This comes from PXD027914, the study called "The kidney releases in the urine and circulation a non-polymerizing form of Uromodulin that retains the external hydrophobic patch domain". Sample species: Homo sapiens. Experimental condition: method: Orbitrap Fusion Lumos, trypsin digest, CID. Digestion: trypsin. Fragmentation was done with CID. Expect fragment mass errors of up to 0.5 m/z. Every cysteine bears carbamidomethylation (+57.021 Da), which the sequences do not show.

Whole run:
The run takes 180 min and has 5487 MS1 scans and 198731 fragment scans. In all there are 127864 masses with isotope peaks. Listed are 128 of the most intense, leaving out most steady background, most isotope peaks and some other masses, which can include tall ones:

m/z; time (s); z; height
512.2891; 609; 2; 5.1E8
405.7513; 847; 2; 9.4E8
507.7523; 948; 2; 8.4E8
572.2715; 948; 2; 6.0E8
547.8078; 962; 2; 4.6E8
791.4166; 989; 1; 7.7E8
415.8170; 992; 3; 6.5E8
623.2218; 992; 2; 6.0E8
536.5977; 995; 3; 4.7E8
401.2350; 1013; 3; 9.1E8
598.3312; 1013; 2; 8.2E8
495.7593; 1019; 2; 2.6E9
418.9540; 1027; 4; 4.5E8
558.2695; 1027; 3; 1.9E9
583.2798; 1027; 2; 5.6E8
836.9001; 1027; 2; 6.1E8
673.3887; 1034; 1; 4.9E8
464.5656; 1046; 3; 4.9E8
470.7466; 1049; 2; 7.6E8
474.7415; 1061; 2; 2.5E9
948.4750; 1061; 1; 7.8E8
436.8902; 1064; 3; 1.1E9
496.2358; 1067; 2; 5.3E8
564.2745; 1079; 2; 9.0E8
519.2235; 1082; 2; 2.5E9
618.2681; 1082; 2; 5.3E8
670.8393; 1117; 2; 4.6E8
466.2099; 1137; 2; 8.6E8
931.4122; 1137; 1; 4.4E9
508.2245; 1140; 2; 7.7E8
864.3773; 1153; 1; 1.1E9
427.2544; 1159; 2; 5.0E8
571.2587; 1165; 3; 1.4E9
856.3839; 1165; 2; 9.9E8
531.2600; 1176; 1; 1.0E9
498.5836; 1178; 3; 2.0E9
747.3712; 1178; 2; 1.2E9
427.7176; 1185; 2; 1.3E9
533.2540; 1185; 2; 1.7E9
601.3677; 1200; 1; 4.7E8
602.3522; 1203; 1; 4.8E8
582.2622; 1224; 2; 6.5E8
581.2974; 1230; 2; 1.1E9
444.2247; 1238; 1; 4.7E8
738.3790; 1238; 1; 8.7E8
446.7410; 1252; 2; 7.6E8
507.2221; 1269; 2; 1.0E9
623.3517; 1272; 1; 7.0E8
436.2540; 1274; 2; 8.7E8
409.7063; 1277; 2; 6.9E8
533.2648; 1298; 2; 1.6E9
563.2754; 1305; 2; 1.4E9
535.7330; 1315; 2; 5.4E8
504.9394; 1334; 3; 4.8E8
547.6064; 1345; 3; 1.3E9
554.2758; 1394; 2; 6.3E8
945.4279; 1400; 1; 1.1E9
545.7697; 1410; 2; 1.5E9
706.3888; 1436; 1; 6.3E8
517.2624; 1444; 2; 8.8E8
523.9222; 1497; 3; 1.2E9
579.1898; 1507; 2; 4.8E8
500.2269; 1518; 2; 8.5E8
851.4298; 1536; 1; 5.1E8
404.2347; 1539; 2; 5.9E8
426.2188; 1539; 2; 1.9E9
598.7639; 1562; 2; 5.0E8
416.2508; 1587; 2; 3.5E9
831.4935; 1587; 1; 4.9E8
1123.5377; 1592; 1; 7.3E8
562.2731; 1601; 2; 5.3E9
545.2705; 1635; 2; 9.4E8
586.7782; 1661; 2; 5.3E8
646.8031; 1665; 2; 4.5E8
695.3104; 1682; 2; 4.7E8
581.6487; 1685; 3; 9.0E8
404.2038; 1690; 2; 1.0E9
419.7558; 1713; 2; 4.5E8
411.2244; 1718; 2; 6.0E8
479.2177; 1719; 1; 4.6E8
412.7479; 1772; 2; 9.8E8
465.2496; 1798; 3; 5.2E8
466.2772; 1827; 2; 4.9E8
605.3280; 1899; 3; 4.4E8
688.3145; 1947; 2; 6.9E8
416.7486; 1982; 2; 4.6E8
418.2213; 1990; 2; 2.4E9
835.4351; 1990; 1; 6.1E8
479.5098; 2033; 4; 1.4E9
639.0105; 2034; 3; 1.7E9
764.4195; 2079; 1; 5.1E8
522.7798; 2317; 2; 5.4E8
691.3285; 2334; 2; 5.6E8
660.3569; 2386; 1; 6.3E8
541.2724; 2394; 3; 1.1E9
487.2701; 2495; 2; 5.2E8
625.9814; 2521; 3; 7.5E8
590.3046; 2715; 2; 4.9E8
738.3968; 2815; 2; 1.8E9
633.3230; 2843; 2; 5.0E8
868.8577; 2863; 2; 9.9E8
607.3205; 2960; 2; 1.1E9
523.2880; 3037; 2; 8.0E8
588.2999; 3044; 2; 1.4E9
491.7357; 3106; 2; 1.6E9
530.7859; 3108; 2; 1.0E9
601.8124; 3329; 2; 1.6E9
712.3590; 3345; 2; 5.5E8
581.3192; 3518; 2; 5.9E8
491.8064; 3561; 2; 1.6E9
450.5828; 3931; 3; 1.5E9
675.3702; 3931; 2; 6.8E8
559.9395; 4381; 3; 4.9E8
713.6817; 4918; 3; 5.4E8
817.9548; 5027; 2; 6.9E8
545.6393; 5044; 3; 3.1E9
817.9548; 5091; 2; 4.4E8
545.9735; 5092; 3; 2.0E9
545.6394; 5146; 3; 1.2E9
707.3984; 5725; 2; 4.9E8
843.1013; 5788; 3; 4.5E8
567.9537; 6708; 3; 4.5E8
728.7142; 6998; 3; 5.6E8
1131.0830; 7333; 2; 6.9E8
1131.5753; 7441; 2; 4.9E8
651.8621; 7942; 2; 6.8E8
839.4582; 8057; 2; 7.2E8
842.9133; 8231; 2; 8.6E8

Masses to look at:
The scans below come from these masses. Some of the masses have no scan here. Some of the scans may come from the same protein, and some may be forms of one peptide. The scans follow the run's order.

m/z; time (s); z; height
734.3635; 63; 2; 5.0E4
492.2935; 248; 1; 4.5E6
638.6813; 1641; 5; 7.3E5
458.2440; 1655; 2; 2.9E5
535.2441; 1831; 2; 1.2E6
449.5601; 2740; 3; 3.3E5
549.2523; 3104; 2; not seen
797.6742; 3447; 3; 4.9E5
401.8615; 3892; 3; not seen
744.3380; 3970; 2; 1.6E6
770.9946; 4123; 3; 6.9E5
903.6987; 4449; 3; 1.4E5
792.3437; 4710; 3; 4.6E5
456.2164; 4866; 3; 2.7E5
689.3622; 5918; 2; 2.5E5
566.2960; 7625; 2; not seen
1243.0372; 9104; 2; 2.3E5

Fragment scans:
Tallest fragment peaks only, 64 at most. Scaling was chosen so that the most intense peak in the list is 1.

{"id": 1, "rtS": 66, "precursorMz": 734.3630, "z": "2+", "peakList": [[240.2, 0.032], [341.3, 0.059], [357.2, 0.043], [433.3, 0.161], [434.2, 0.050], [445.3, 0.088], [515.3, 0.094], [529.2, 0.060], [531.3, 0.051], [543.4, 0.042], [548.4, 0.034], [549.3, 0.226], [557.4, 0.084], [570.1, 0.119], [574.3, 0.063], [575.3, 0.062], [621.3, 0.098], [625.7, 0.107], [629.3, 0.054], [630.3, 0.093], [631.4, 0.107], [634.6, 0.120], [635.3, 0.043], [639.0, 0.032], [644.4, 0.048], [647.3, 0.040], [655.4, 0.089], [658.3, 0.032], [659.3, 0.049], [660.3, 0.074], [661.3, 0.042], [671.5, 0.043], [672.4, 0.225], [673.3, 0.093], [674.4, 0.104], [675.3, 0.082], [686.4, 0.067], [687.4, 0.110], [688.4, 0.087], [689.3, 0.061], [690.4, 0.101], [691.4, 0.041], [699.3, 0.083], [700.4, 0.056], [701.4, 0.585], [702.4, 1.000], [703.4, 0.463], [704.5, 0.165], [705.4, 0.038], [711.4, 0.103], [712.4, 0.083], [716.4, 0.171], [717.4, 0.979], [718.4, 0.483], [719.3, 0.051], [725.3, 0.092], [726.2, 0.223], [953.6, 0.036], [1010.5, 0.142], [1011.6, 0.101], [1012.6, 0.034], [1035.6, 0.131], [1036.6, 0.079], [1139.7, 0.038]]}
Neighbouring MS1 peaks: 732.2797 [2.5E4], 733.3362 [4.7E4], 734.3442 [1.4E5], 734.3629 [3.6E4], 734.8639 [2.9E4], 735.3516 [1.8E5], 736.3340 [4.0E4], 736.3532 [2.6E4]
Top candidate: TVEKGNKYDGSNR (99%)
Matched peaks:
433.3  y4
1010.5  y9
1035.6  b9
634.6  y11(2+)
570.1  y10(2+)
711.4  y6
1011.6  y9 iso1
515.3  b5
725.3  precursor-H2O(2+)
1036.6  b9 iso1
629.3  b6
531.3  y5-NH3
434.2  y4 iso1
953.6  y8
548.4  y5

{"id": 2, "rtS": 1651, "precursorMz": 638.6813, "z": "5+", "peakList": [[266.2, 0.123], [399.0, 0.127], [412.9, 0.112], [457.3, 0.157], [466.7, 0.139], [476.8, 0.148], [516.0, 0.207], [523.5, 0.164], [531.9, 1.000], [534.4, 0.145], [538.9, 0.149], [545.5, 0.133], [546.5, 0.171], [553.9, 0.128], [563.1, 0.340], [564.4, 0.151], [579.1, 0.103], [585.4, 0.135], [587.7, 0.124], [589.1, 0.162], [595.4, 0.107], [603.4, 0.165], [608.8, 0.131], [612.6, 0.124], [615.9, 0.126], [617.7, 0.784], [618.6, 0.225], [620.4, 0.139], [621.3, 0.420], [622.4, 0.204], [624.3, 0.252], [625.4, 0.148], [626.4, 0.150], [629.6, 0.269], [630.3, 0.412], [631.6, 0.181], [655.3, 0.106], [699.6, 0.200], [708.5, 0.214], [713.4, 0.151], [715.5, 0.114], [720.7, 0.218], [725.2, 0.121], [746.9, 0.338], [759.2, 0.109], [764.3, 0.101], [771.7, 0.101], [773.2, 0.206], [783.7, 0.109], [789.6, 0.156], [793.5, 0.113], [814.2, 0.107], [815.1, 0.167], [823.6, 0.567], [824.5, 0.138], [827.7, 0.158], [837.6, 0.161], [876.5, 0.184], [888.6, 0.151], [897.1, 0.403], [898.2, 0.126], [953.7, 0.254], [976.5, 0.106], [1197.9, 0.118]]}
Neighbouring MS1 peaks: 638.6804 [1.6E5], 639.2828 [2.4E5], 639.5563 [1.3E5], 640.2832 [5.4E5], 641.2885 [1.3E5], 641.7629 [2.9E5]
Top candidate: RHQCQNQN[+0.9840]CSDSEFLCVNDRPPDRR (70%) or RHQCQN[+0.9840]QNCSDSEFLCVNDRPPDRR (10%) or RHQCQNQ[+0.9840]NCSDSEFLCVNDRPPDRR (5%)
The doubt is over which residue is modified.
Matched peaks (first sequence):
823.6  b13(2+)
897.1  b14(2+)
563.1  y9(2+)
746.9  y18(3+)
953.7  b15(2+) or b23(3+)
708.5  y17(3+)
773.2  y12(2+)
699.6  y11(2+)
837.6  y13(2+)
789.6  y19(3+)
476.8  b7(2+)
534.4  b8(2+)
266.2  a2
715.5  b11(2+)
412.9  b6(2+)

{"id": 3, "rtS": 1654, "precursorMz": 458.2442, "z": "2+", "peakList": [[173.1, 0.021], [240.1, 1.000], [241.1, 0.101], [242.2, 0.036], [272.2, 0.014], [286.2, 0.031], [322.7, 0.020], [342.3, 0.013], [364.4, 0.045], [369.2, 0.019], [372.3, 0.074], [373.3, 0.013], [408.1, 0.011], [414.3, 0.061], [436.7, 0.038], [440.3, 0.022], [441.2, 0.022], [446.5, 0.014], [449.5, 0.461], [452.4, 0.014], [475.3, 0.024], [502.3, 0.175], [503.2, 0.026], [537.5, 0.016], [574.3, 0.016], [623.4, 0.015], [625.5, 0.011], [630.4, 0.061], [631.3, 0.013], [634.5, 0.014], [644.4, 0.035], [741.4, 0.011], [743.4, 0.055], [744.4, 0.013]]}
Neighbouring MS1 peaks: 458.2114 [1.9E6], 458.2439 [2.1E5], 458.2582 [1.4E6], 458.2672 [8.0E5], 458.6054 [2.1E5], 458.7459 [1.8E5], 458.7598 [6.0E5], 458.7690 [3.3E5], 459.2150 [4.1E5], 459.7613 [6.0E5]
Top candidate: [+43.0058]-GLQVYHR (45%)
Matched peaks:
449.5  precursor-H2O(2+)
475.3  y3

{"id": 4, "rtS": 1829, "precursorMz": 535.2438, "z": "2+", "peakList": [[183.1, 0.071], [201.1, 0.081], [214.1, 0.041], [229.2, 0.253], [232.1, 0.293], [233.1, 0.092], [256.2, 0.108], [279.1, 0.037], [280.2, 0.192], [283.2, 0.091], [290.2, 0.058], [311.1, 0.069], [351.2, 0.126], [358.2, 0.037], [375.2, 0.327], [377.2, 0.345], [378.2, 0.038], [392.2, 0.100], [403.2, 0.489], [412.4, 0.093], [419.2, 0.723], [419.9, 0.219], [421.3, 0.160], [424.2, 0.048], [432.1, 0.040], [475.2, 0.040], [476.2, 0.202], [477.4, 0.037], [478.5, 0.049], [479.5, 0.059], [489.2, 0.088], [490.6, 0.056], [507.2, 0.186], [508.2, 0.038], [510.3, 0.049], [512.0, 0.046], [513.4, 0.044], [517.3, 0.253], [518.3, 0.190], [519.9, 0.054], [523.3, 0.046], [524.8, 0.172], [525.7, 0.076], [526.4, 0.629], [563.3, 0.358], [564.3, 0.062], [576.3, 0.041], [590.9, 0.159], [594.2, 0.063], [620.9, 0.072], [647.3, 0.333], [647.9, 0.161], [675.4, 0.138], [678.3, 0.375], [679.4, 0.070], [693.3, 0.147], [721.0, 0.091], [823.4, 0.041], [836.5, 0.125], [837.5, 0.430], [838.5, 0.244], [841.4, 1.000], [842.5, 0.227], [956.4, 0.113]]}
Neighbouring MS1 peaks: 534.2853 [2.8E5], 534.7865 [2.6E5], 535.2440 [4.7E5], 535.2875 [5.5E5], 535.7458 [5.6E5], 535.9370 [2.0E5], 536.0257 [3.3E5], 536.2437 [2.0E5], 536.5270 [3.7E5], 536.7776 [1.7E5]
Top candidate: LDYDSVSDR (99%)
Matched peaks:
841.4  y7
526.4  precursor-H2O(2+)
678.3  y6
563.3  y5
377.2  y3
229.2  b2
842.5  y7 iso1
476.2  y4
507.2  b4
421.3  y7(2+)
693.3  b6
675.4  b6-H2O
956.4  y8
392.2  b3
489.2  b4-H2O
201.1  a2
679.4  y6 iso1
594.2  b5
564.3  y5 iso1
290.2  y2
576.3  b5-H2O
823.4  y7-H2O
508.2  b4 iso1
378.2  y3 iso1
477.4  y4 iso1

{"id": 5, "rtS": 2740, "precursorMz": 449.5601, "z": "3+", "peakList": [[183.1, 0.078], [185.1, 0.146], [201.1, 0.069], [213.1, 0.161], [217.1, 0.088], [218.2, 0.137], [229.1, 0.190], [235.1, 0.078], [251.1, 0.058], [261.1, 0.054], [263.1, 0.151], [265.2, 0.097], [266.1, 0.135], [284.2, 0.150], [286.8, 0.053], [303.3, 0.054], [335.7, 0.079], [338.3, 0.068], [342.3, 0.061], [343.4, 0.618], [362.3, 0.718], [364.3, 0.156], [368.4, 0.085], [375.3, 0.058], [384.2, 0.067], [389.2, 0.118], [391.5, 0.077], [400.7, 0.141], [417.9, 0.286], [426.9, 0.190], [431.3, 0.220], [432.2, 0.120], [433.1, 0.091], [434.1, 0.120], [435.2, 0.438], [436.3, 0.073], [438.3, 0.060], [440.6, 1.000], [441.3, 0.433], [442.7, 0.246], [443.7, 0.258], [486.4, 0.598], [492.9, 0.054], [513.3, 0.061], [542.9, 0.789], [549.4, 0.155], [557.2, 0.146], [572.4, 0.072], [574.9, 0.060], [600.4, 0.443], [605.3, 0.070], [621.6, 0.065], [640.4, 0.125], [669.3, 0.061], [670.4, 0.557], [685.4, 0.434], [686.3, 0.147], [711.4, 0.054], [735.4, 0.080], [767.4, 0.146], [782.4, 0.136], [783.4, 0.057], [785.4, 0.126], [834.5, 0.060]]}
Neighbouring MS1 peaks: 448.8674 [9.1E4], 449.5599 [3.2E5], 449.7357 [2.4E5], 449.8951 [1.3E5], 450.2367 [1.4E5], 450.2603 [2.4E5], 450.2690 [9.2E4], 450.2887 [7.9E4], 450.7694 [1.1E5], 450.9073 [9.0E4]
Top candidate: FDIHVYHPYR (99%)
Matched peaks:
542.9  y8(2+)
362.3  y8(3+)
486.4  y7(2+)
600.4  y9(2+)
435.2  y3
417.9  y6(2+)
443.7  precursor-H2O(3+)
263.1  b2
400.7  y9(3+)
218.2  y3(2+)
368.4  y5(2+)
735.4  y5
235.1  a2
436.3  y3 iso1
572.4  y4
338.3  y2
513.3  b4
834.5  y6
286.8  y4(2+)

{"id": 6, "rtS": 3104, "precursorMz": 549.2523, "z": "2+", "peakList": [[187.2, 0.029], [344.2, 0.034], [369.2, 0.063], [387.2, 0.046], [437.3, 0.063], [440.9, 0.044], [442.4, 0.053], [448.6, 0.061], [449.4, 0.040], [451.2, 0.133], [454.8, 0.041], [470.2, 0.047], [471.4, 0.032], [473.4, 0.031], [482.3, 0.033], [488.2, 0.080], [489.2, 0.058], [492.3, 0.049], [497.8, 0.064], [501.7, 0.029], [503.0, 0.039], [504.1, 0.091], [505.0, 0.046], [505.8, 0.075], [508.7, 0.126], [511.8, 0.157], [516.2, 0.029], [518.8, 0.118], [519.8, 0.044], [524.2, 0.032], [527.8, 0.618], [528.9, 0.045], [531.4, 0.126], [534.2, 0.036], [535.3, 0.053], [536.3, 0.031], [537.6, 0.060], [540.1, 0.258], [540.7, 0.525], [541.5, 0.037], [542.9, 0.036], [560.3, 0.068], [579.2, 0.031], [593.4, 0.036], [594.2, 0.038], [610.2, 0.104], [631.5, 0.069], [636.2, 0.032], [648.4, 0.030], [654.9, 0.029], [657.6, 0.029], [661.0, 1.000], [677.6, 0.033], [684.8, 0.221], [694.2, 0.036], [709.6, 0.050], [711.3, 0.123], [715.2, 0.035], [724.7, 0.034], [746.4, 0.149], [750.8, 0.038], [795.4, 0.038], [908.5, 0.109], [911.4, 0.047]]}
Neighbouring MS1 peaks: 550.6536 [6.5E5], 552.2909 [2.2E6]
Top candidate: SVSLTCM[+15.9949]ING (99%)
Matched peaks:
540.1  precursor-H2O(2+)
711.3  y6
908.5  b8
610.2  y5
488.2  b5
369.2  b4-H2O
911.4  y8
470.2  b5-H2O
387.2  b4
795.4  b7
648.4  b6
187.2  b2

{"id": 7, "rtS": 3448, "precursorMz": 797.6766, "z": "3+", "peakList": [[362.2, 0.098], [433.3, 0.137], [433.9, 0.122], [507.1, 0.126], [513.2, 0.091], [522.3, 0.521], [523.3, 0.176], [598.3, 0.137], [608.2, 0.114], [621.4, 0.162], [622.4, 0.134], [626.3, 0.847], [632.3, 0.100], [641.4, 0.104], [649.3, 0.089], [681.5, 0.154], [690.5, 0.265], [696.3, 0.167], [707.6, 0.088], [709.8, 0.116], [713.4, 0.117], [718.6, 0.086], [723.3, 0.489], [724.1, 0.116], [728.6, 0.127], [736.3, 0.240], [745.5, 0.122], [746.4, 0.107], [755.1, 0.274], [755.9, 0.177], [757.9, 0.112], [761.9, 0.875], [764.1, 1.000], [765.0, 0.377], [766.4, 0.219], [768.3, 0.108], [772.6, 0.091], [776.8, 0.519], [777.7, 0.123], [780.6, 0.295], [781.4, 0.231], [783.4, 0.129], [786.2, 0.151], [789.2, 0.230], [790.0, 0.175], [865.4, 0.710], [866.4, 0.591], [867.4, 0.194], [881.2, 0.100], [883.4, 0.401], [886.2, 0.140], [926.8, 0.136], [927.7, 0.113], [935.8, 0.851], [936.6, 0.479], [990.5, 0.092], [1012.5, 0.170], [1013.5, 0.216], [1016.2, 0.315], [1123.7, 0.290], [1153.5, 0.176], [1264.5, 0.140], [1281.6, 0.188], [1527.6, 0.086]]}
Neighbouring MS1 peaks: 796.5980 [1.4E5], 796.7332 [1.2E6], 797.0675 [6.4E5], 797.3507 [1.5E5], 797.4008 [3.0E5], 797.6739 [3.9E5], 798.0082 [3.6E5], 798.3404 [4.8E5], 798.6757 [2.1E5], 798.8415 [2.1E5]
Top candidate: RTCVDIDECTEM[+15.9949]PFVCSQK (99%)
Matched peaks:
764.1  b12(2+)
935.8  b15(2+)
865.4  y7
522.3  y4
690.5  b11(2+)
766.4  y12(2+)
523.3  y4 iso1
1012.5  y8
621.4  y5
681.5  b11-H2O(2+)
886.2  b14(2+)
433.3  y7(2+)
745.5  b6
768.3  y6
632.3  b5
362.2  y3

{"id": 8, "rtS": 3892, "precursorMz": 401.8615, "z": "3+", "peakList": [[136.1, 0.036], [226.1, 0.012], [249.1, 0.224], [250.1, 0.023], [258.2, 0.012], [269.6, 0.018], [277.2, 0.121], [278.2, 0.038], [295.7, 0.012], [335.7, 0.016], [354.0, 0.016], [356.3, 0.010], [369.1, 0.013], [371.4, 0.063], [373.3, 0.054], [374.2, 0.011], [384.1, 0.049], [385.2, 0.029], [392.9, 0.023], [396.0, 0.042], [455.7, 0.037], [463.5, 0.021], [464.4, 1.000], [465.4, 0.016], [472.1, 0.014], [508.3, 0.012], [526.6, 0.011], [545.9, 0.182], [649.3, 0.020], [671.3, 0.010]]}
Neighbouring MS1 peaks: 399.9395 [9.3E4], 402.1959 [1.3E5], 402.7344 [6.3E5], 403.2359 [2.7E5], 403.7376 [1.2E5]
Top candidate: LYWADWGHR (99%)
Matched peaks:
464.4  y7(2+)
249.1  a2
545.9  y8(2+)
277.2  b2
371.4  y6(2+)
396.0  precursor-H2O(3+)
136.1  Y immonium

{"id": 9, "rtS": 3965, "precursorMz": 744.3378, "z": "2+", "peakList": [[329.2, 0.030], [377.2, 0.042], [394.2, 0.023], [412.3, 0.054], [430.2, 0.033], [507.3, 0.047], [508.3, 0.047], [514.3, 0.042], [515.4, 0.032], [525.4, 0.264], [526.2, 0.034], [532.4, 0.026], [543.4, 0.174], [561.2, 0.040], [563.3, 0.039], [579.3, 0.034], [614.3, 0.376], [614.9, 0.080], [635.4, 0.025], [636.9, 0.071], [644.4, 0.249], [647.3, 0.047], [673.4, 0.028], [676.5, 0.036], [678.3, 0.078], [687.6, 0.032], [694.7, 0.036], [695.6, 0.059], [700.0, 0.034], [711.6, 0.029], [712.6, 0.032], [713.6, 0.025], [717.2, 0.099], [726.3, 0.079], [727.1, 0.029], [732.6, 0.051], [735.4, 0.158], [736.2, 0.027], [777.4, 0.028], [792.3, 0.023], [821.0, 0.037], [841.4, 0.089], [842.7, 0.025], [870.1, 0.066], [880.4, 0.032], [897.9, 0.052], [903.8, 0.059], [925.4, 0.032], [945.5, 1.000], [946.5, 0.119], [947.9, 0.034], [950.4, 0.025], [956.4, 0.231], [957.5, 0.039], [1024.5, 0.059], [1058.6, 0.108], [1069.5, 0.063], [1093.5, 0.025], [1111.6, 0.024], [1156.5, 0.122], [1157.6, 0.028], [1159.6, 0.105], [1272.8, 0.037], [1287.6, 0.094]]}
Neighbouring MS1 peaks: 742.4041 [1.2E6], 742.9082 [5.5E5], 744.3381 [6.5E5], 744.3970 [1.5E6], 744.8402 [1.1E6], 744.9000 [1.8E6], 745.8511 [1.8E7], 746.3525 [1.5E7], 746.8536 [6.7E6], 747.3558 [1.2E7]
Compared with scan 4, the neutral mass is about 418.19 Da heavier. The peaks in common include that scan's y3, y5, y6, y7 and y8. Shifted by that mass: that scan's b2 to 647.3 (b6 here), b4 to 925.4 (b8 here), b6 to 1111.6 (b10 here).
Top candidate: TVMSLDYDSVSDR (99%)
Matched peaks:
644.4  y11(2+)
956.4  y8
735.4  precursor-H2O(2+)
1156.5  y10
1287.6  y11
841.4  y7
678.3  y6
1069.5  y9
647.3  b6
377.2  y3
514.3  b5-H2O
957.5  y8 iso1
563.3  y5
925.4  b8
1157.6  y10 iso1
532.4  b5
1093.5  b10-H2O
1111.6  b10
792.3  b7-H2O

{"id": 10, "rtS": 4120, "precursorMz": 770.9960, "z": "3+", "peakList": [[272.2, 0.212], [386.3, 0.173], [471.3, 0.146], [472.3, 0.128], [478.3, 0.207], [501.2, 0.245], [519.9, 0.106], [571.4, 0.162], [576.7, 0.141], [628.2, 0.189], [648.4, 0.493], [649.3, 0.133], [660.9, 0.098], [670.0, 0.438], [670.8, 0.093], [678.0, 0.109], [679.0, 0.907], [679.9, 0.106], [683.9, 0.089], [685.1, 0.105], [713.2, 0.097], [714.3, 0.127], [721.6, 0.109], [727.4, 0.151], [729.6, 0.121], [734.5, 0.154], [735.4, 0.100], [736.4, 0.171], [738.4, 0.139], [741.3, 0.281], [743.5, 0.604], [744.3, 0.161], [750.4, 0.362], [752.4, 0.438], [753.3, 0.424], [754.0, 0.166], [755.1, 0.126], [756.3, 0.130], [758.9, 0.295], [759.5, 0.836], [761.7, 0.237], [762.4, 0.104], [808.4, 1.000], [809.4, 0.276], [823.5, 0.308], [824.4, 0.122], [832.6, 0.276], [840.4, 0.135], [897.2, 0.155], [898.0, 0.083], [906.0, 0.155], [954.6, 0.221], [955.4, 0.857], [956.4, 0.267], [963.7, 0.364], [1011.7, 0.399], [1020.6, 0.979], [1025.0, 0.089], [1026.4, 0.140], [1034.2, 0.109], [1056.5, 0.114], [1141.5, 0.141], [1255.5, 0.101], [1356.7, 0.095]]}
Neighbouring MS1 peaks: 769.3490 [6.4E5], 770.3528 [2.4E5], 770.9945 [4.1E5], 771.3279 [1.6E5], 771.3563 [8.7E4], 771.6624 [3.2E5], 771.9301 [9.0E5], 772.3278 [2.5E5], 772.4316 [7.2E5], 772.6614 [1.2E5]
Top candidate: MLAQHCVDAN[+0.9840]NTFCFDNPR (70%) or MLAQHCVDANN[+0.9840]TFCFDNPR (5%) or MLAQ[+0.9840]HCVDANNTFCFDNPR (5%)
The doubt is over which residue is modified.
Matched peaks (first sequence):
808.4  y6
1020.6  b17(2+)
679.0  y11(2+) or b12(2+)
955.4  y7 or b8
743.5  b13-H2O(2+)
648.4  y5
670.0  b12-H2O(2+) or y11-H2O(2+)
752.4  b13(2+)
963.7  b16(2+)
823.5  b14-H2O(2+)
741.3  b6
832.6  b14(2+)
809.4  y6 iso1
501.2  y4
954.6  b16-H2O(2+)
272.2  y2
478.3  b8(2+) or y7(2+)
628.2  b11(2+)
386.3  y3
736.4  y12(2+)
571.4  b10(2+)
906.0  b15(2+)
727.4  y12-H2O(2+) or y18(3+)
1141.5  b10
1026.4  b9
840.4  b7
649.3  y5 iso1
1056.5  y8
1034.2  y17(2+)
1255.5  b11
1356.7  y11 or b12

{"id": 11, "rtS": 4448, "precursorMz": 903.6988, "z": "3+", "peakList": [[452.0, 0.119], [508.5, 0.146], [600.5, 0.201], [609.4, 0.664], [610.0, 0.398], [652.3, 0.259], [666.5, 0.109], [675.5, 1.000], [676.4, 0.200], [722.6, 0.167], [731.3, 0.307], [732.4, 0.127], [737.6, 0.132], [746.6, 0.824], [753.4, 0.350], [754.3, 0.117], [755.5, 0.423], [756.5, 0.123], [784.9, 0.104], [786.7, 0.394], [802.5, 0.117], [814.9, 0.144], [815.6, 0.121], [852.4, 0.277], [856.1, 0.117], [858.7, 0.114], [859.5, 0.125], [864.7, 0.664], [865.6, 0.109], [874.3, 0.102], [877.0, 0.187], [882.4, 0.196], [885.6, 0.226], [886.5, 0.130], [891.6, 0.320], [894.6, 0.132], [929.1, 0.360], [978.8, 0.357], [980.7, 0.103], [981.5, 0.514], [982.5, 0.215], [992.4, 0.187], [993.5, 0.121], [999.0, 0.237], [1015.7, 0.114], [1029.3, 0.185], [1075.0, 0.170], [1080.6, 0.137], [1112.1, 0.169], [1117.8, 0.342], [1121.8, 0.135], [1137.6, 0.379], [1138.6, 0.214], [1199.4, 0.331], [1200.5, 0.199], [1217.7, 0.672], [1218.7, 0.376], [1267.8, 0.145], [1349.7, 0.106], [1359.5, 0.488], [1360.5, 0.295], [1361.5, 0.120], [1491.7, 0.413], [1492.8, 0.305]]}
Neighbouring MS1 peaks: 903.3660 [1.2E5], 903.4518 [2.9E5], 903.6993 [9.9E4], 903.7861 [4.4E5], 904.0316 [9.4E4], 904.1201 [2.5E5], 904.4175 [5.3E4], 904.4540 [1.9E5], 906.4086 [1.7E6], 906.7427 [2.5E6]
Top candidate: not identified

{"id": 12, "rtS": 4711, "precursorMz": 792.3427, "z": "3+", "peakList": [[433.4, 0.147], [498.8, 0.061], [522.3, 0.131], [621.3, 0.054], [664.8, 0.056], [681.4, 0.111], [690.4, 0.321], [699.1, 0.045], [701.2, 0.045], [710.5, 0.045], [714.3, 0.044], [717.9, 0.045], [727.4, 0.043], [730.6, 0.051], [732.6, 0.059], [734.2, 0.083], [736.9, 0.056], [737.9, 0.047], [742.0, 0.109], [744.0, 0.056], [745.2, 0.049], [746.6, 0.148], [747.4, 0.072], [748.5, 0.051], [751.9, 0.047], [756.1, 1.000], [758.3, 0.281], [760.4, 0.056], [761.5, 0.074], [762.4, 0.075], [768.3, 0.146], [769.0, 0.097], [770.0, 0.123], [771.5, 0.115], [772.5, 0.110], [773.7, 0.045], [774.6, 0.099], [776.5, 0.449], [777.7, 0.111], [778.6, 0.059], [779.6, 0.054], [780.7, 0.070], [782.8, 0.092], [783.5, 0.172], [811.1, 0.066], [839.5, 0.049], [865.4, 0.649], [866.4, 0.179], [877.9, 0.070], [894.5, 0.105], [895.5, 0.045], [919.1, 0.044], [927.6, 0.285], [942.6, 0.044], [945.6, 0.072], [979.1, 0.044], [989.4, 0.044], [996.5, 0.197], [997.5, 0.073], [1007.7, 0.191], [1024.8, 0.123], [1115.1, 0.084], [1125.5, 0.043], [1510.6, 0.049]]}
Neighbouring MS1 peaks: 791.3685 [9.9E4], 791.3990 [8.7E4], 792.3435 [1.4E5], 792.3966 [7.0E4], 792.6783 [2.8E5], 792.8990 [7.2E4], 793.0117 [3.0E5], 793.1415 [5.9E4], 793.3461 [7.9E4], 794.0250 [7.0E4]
Against scan 7, the neutral mass is about 16.00 Da lighter. The peaks in common include scan 7's b6, b11(2+), y4, y5, y6, y7 and y7(2+). Moved by the same mass, divided by the ion's charge: scan 7's b12(2+) to 756.1, b14(2+) to 877.9, b15(2+) to 927.6, y8 to 996.5, y12(2+) to 758.3.
Top candidate: RTCVDIDECTEMPFVCSQK (99%)
Matched peaks:
756.1  b12(2+)
865.4  y7
690.4  b11(2+)
927.6  b15(2+)
758.3  y12(2+)
996.5  y8
1007.7  b16(2+)
866.4  y7 iso1
433.4  y7(2+)
768.3  y6
522.3  y4
681.4  b11-H2O(2+)
1115.1  b18(2+)
997.5  y8 iso1
877.9  b14(2+)
498.8  y8(2+)
621.3  y5
745.2  b6
1510.6  b12
989.4  b8
727.4  b6-H2O
1125.5  y9

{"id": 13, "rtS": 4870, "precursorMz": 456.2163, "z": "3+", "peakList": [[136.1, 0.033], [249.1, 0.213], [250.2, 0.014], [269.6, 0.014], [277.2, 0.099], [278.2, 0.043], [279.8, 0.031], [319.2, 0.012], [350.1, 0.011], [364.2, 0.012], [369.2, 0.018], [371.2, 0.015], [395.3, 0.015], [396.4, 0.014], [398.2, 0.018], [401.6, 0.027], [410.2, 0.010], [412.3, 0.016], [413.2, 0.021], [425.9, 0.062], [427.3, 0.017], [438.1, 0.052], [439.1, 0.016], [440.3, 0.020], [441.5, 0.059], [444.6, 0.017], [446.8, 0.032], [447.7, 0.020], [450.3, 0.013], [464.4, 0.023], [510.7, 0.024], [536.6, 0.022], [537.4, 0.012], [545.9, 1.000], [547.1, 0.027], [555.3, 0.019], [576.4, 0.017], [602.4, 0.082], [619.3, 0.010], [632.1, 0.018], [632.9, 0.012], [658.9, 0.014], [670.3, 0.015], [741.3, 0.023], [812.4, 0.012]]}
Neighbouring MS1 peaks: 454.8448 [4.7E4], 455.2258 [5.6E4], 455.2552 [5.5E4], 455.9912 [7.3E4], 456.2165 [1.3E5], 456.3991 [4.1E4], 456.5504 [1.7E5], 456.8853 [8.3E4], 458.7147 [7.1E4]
Top candidate: YLYWADWGHR (99%)
Matched peaks:
545.9  y8(2+)
249.1  a2
277.2  b2
602.4  y9(2+)
464.4  y7(2+)
741.3  y6

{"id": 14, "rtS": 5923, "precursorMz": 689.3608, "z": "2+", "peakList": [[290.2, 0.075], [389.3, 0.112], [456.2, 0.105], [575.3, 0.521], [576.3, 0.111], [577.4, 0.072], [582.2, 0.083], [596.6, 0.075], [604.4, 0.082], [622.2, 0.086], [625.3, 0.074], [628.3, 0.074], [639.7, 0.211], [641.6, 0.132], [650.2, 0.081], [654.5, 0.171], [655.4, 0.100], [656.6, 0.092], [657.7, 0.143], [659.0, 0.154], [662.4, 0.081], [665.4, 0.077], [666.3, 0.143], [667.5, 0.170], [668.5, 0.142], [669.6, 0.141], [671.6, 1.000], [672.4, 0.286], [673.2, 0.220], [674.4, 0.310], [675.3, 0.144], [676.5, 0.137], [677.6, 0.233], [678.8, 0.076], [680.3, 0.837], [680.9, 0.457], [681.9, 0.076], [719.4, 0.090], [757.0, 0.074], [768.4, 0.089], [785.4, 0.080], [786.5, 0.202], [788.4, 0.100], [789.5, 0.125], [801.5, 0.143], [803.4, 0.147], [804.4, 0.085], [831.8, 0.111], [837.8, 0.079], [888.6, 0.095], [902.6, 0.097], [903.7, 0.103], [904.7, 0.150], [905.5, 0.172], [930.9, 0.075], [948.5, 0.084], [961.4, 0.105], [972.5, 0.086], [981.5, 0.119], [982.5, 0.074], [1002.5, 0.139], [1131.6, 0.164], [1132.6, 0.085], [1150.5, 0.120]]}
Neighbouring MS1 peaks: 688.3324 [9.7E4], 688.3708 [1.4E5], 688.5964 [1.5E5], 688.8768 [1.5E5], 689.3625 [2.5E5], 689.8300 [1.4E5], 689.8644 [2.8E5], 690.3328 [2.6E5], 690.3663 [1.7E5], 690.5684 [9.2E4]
Top candidate: VFENSIIWVDR (99%)
Matched peaks:
680.3  precursor-H2O(2+)
575.3  y4
672.4  b6-H2O
1131.6  y9
803.4  b7
801.5  y6
1002.5  y8
389.3  y3
576.3  y4 iso1
888.6  y7
972.5  b8-NH3
804.4  b7 iso1
1132.6  y9 iso1
785.4  b7-H2O
290.2  y2

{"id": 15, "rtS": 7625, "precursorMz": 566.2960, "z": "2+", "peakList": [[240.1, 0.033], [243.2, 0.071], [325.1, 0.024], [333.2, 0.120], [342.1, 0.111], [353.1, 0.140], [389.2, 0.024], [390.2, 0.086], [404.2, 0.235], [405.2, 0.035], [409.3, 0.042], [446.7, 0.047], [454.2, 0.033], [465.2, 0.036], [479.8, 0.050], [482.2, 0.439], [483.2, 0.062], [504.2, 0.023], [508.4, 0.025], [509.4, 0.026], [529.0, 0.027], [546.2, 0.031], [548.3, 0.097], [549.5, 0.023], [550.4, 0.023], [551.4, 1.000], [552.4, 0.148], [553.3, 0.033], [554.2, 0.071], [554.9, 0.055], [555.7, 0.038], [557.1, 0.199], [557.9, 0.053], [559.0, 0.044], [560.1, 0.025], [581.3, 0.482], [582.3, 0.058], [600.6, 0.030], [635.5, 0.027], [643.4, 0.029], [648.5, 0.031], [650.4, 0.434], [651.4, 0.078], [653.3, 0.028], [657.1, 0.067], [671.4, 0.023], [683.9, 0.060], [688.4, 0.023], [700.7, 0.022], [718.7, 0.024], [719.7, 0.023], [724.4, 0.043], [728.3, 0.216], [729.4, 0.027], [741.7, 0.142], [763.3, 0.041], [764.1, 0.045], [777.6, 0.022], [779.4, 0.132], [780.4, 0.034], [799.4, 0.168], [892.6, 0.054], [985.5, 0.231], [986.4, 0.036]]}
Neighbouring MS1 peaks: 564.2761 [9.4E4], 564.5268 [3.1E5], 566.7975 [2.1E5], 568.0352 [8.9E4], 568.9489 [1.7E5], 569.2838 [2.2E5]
Top candidate: [-17.0265]-QQLEVFAWK (99%)
Matched peaks:
551.4  y4
581.3  b5
482.2  b4
650.4  y5
404.2  y3
985.5  b8
728.3  b6
557.1  precursor-H2O(2+)
799.4  b7
552.4  y4 iso1
353.1  b3
779.4  y6
333.2  y2
390.2  y6(2+)
651.4  y5 iso1
483.2  b4 iso1
582.3  b5 iso1
892.6  y7
465.2  b4-NH3
986.4  b8 iso1
405.2  y3 iso1
780.4  y6 iso1
240.1  b2
454.2  a4
729.4  b6 iso1
325.1  a3

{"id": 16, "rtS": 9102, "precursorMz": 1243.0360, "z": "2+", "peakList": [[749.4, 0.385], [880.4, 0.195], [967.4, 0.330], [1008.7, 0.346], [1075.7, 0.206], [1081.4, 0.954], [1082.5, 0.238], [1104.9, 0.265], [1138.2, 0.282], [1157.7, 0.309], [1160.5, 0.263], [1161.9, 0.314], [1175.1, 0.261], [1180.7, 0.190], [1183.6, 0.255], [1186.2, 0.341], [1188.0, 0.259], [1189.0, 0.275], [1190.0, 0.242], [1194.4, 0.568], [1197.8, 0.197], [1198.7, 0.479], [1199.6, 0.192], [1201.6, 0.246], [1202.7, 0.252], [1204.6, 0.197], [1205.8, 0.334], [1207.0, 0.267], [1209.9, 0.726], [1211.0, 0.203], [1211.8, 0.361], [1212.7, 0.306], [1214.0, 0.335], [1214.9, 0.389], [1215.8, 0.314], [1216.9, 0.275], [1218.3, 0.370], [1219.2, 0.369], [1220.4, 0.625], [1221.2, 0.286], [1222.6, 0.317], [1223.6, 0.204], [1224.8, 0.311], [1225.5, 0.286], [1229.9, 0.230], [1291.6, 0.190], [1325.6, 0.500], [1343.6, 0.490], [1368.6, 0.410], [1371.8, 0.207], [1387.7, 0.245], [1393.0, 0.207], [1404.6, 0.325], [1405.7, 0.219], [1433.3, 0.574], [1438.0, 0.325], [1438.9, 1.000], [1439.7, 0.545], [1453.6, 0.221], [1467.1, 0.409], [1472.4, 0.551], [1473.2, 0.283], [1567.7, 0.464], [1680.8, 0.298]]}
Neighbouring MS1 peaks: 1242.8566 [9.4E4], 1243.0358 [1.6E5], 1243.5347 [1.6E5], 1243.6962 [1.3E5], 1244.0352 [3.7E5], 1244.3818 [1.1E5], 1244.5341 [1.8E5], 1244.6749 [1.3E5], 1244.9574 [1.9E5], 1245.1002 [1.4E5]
Top candidate: IYYSDYLNQMINSMAEDGSN[+0.9840]R (90%)
Matched peaks:
1081.4  y10
1194.4  y11
1325.6  y12
1567.7  y14
749.4  y7
967.4  y9
1404.6  b11
1680.8  y15
1104.9  y19(2+)
1160.5  b9
1387.7  b11-NH3
1082.5  y10 iso1
1453.6  y13
1405.7  b11 iso1
880.4  y8
1291.6  b10

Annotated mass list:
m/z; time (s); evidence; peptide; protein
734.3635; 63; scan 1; TVEKGNKYDGSNR; LRP2
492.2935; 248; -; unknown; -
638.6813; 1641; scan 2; RHQCQNQN[+0.9840]CSDSEFLCVNDRPPDRR (site uncertain); LRP2
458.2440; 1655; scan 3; [+43.0058]-GLQVYHR (only a guess); LRP2, if the peptide is right
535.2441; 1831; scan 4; LDYDSVSDR; LRP2
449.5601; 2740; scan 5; FDIHVYHPYR; LRP2
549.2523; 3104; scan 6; SVSLTCM[+15.9949]ING; -
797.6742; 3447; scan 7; RTCVDIDECTEM[+15.9949]PFVCSQK; LRP2
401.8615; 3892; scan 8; LYWADWGHR; LRP2
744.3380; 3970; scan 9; TVMSLDYDSVSDR; LRP2
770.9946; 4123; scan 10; MLAQHCVDAN[+0.9840]NTFCFDNPR (site uncertain); LRP2
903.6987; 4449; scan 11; unknown; -
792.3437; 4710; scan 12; RTCVDIDECTEMPFVCSQK; LRP2
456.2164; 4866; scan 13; YLYWADWGHR; LRP2
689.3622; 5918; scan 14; VFENSIIWVDR; LRP2
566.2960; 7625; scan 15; [-17.0265]-QQLEVFAWK; BHMT2
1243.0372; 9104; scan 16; IYYSDYLNQMINSMAEDGSN[+0.9840]R; LRP2

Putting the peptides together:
- Scans 1, 2, 4, 5, 7, 8, 9, 10, 12, 13, 14 and 16: 11 peptides of Low-density lipoprotein receptor-related protein 2 (LRP2, P98164). These scans cover residues 2285-2295, 2420-2432, 2480-2500, 2940-2964, 3148-3166, 3306-3324, 3334-3343, 3429-3441 and 3452-3461 of its 4655 residues. Scan 3 may belong here too.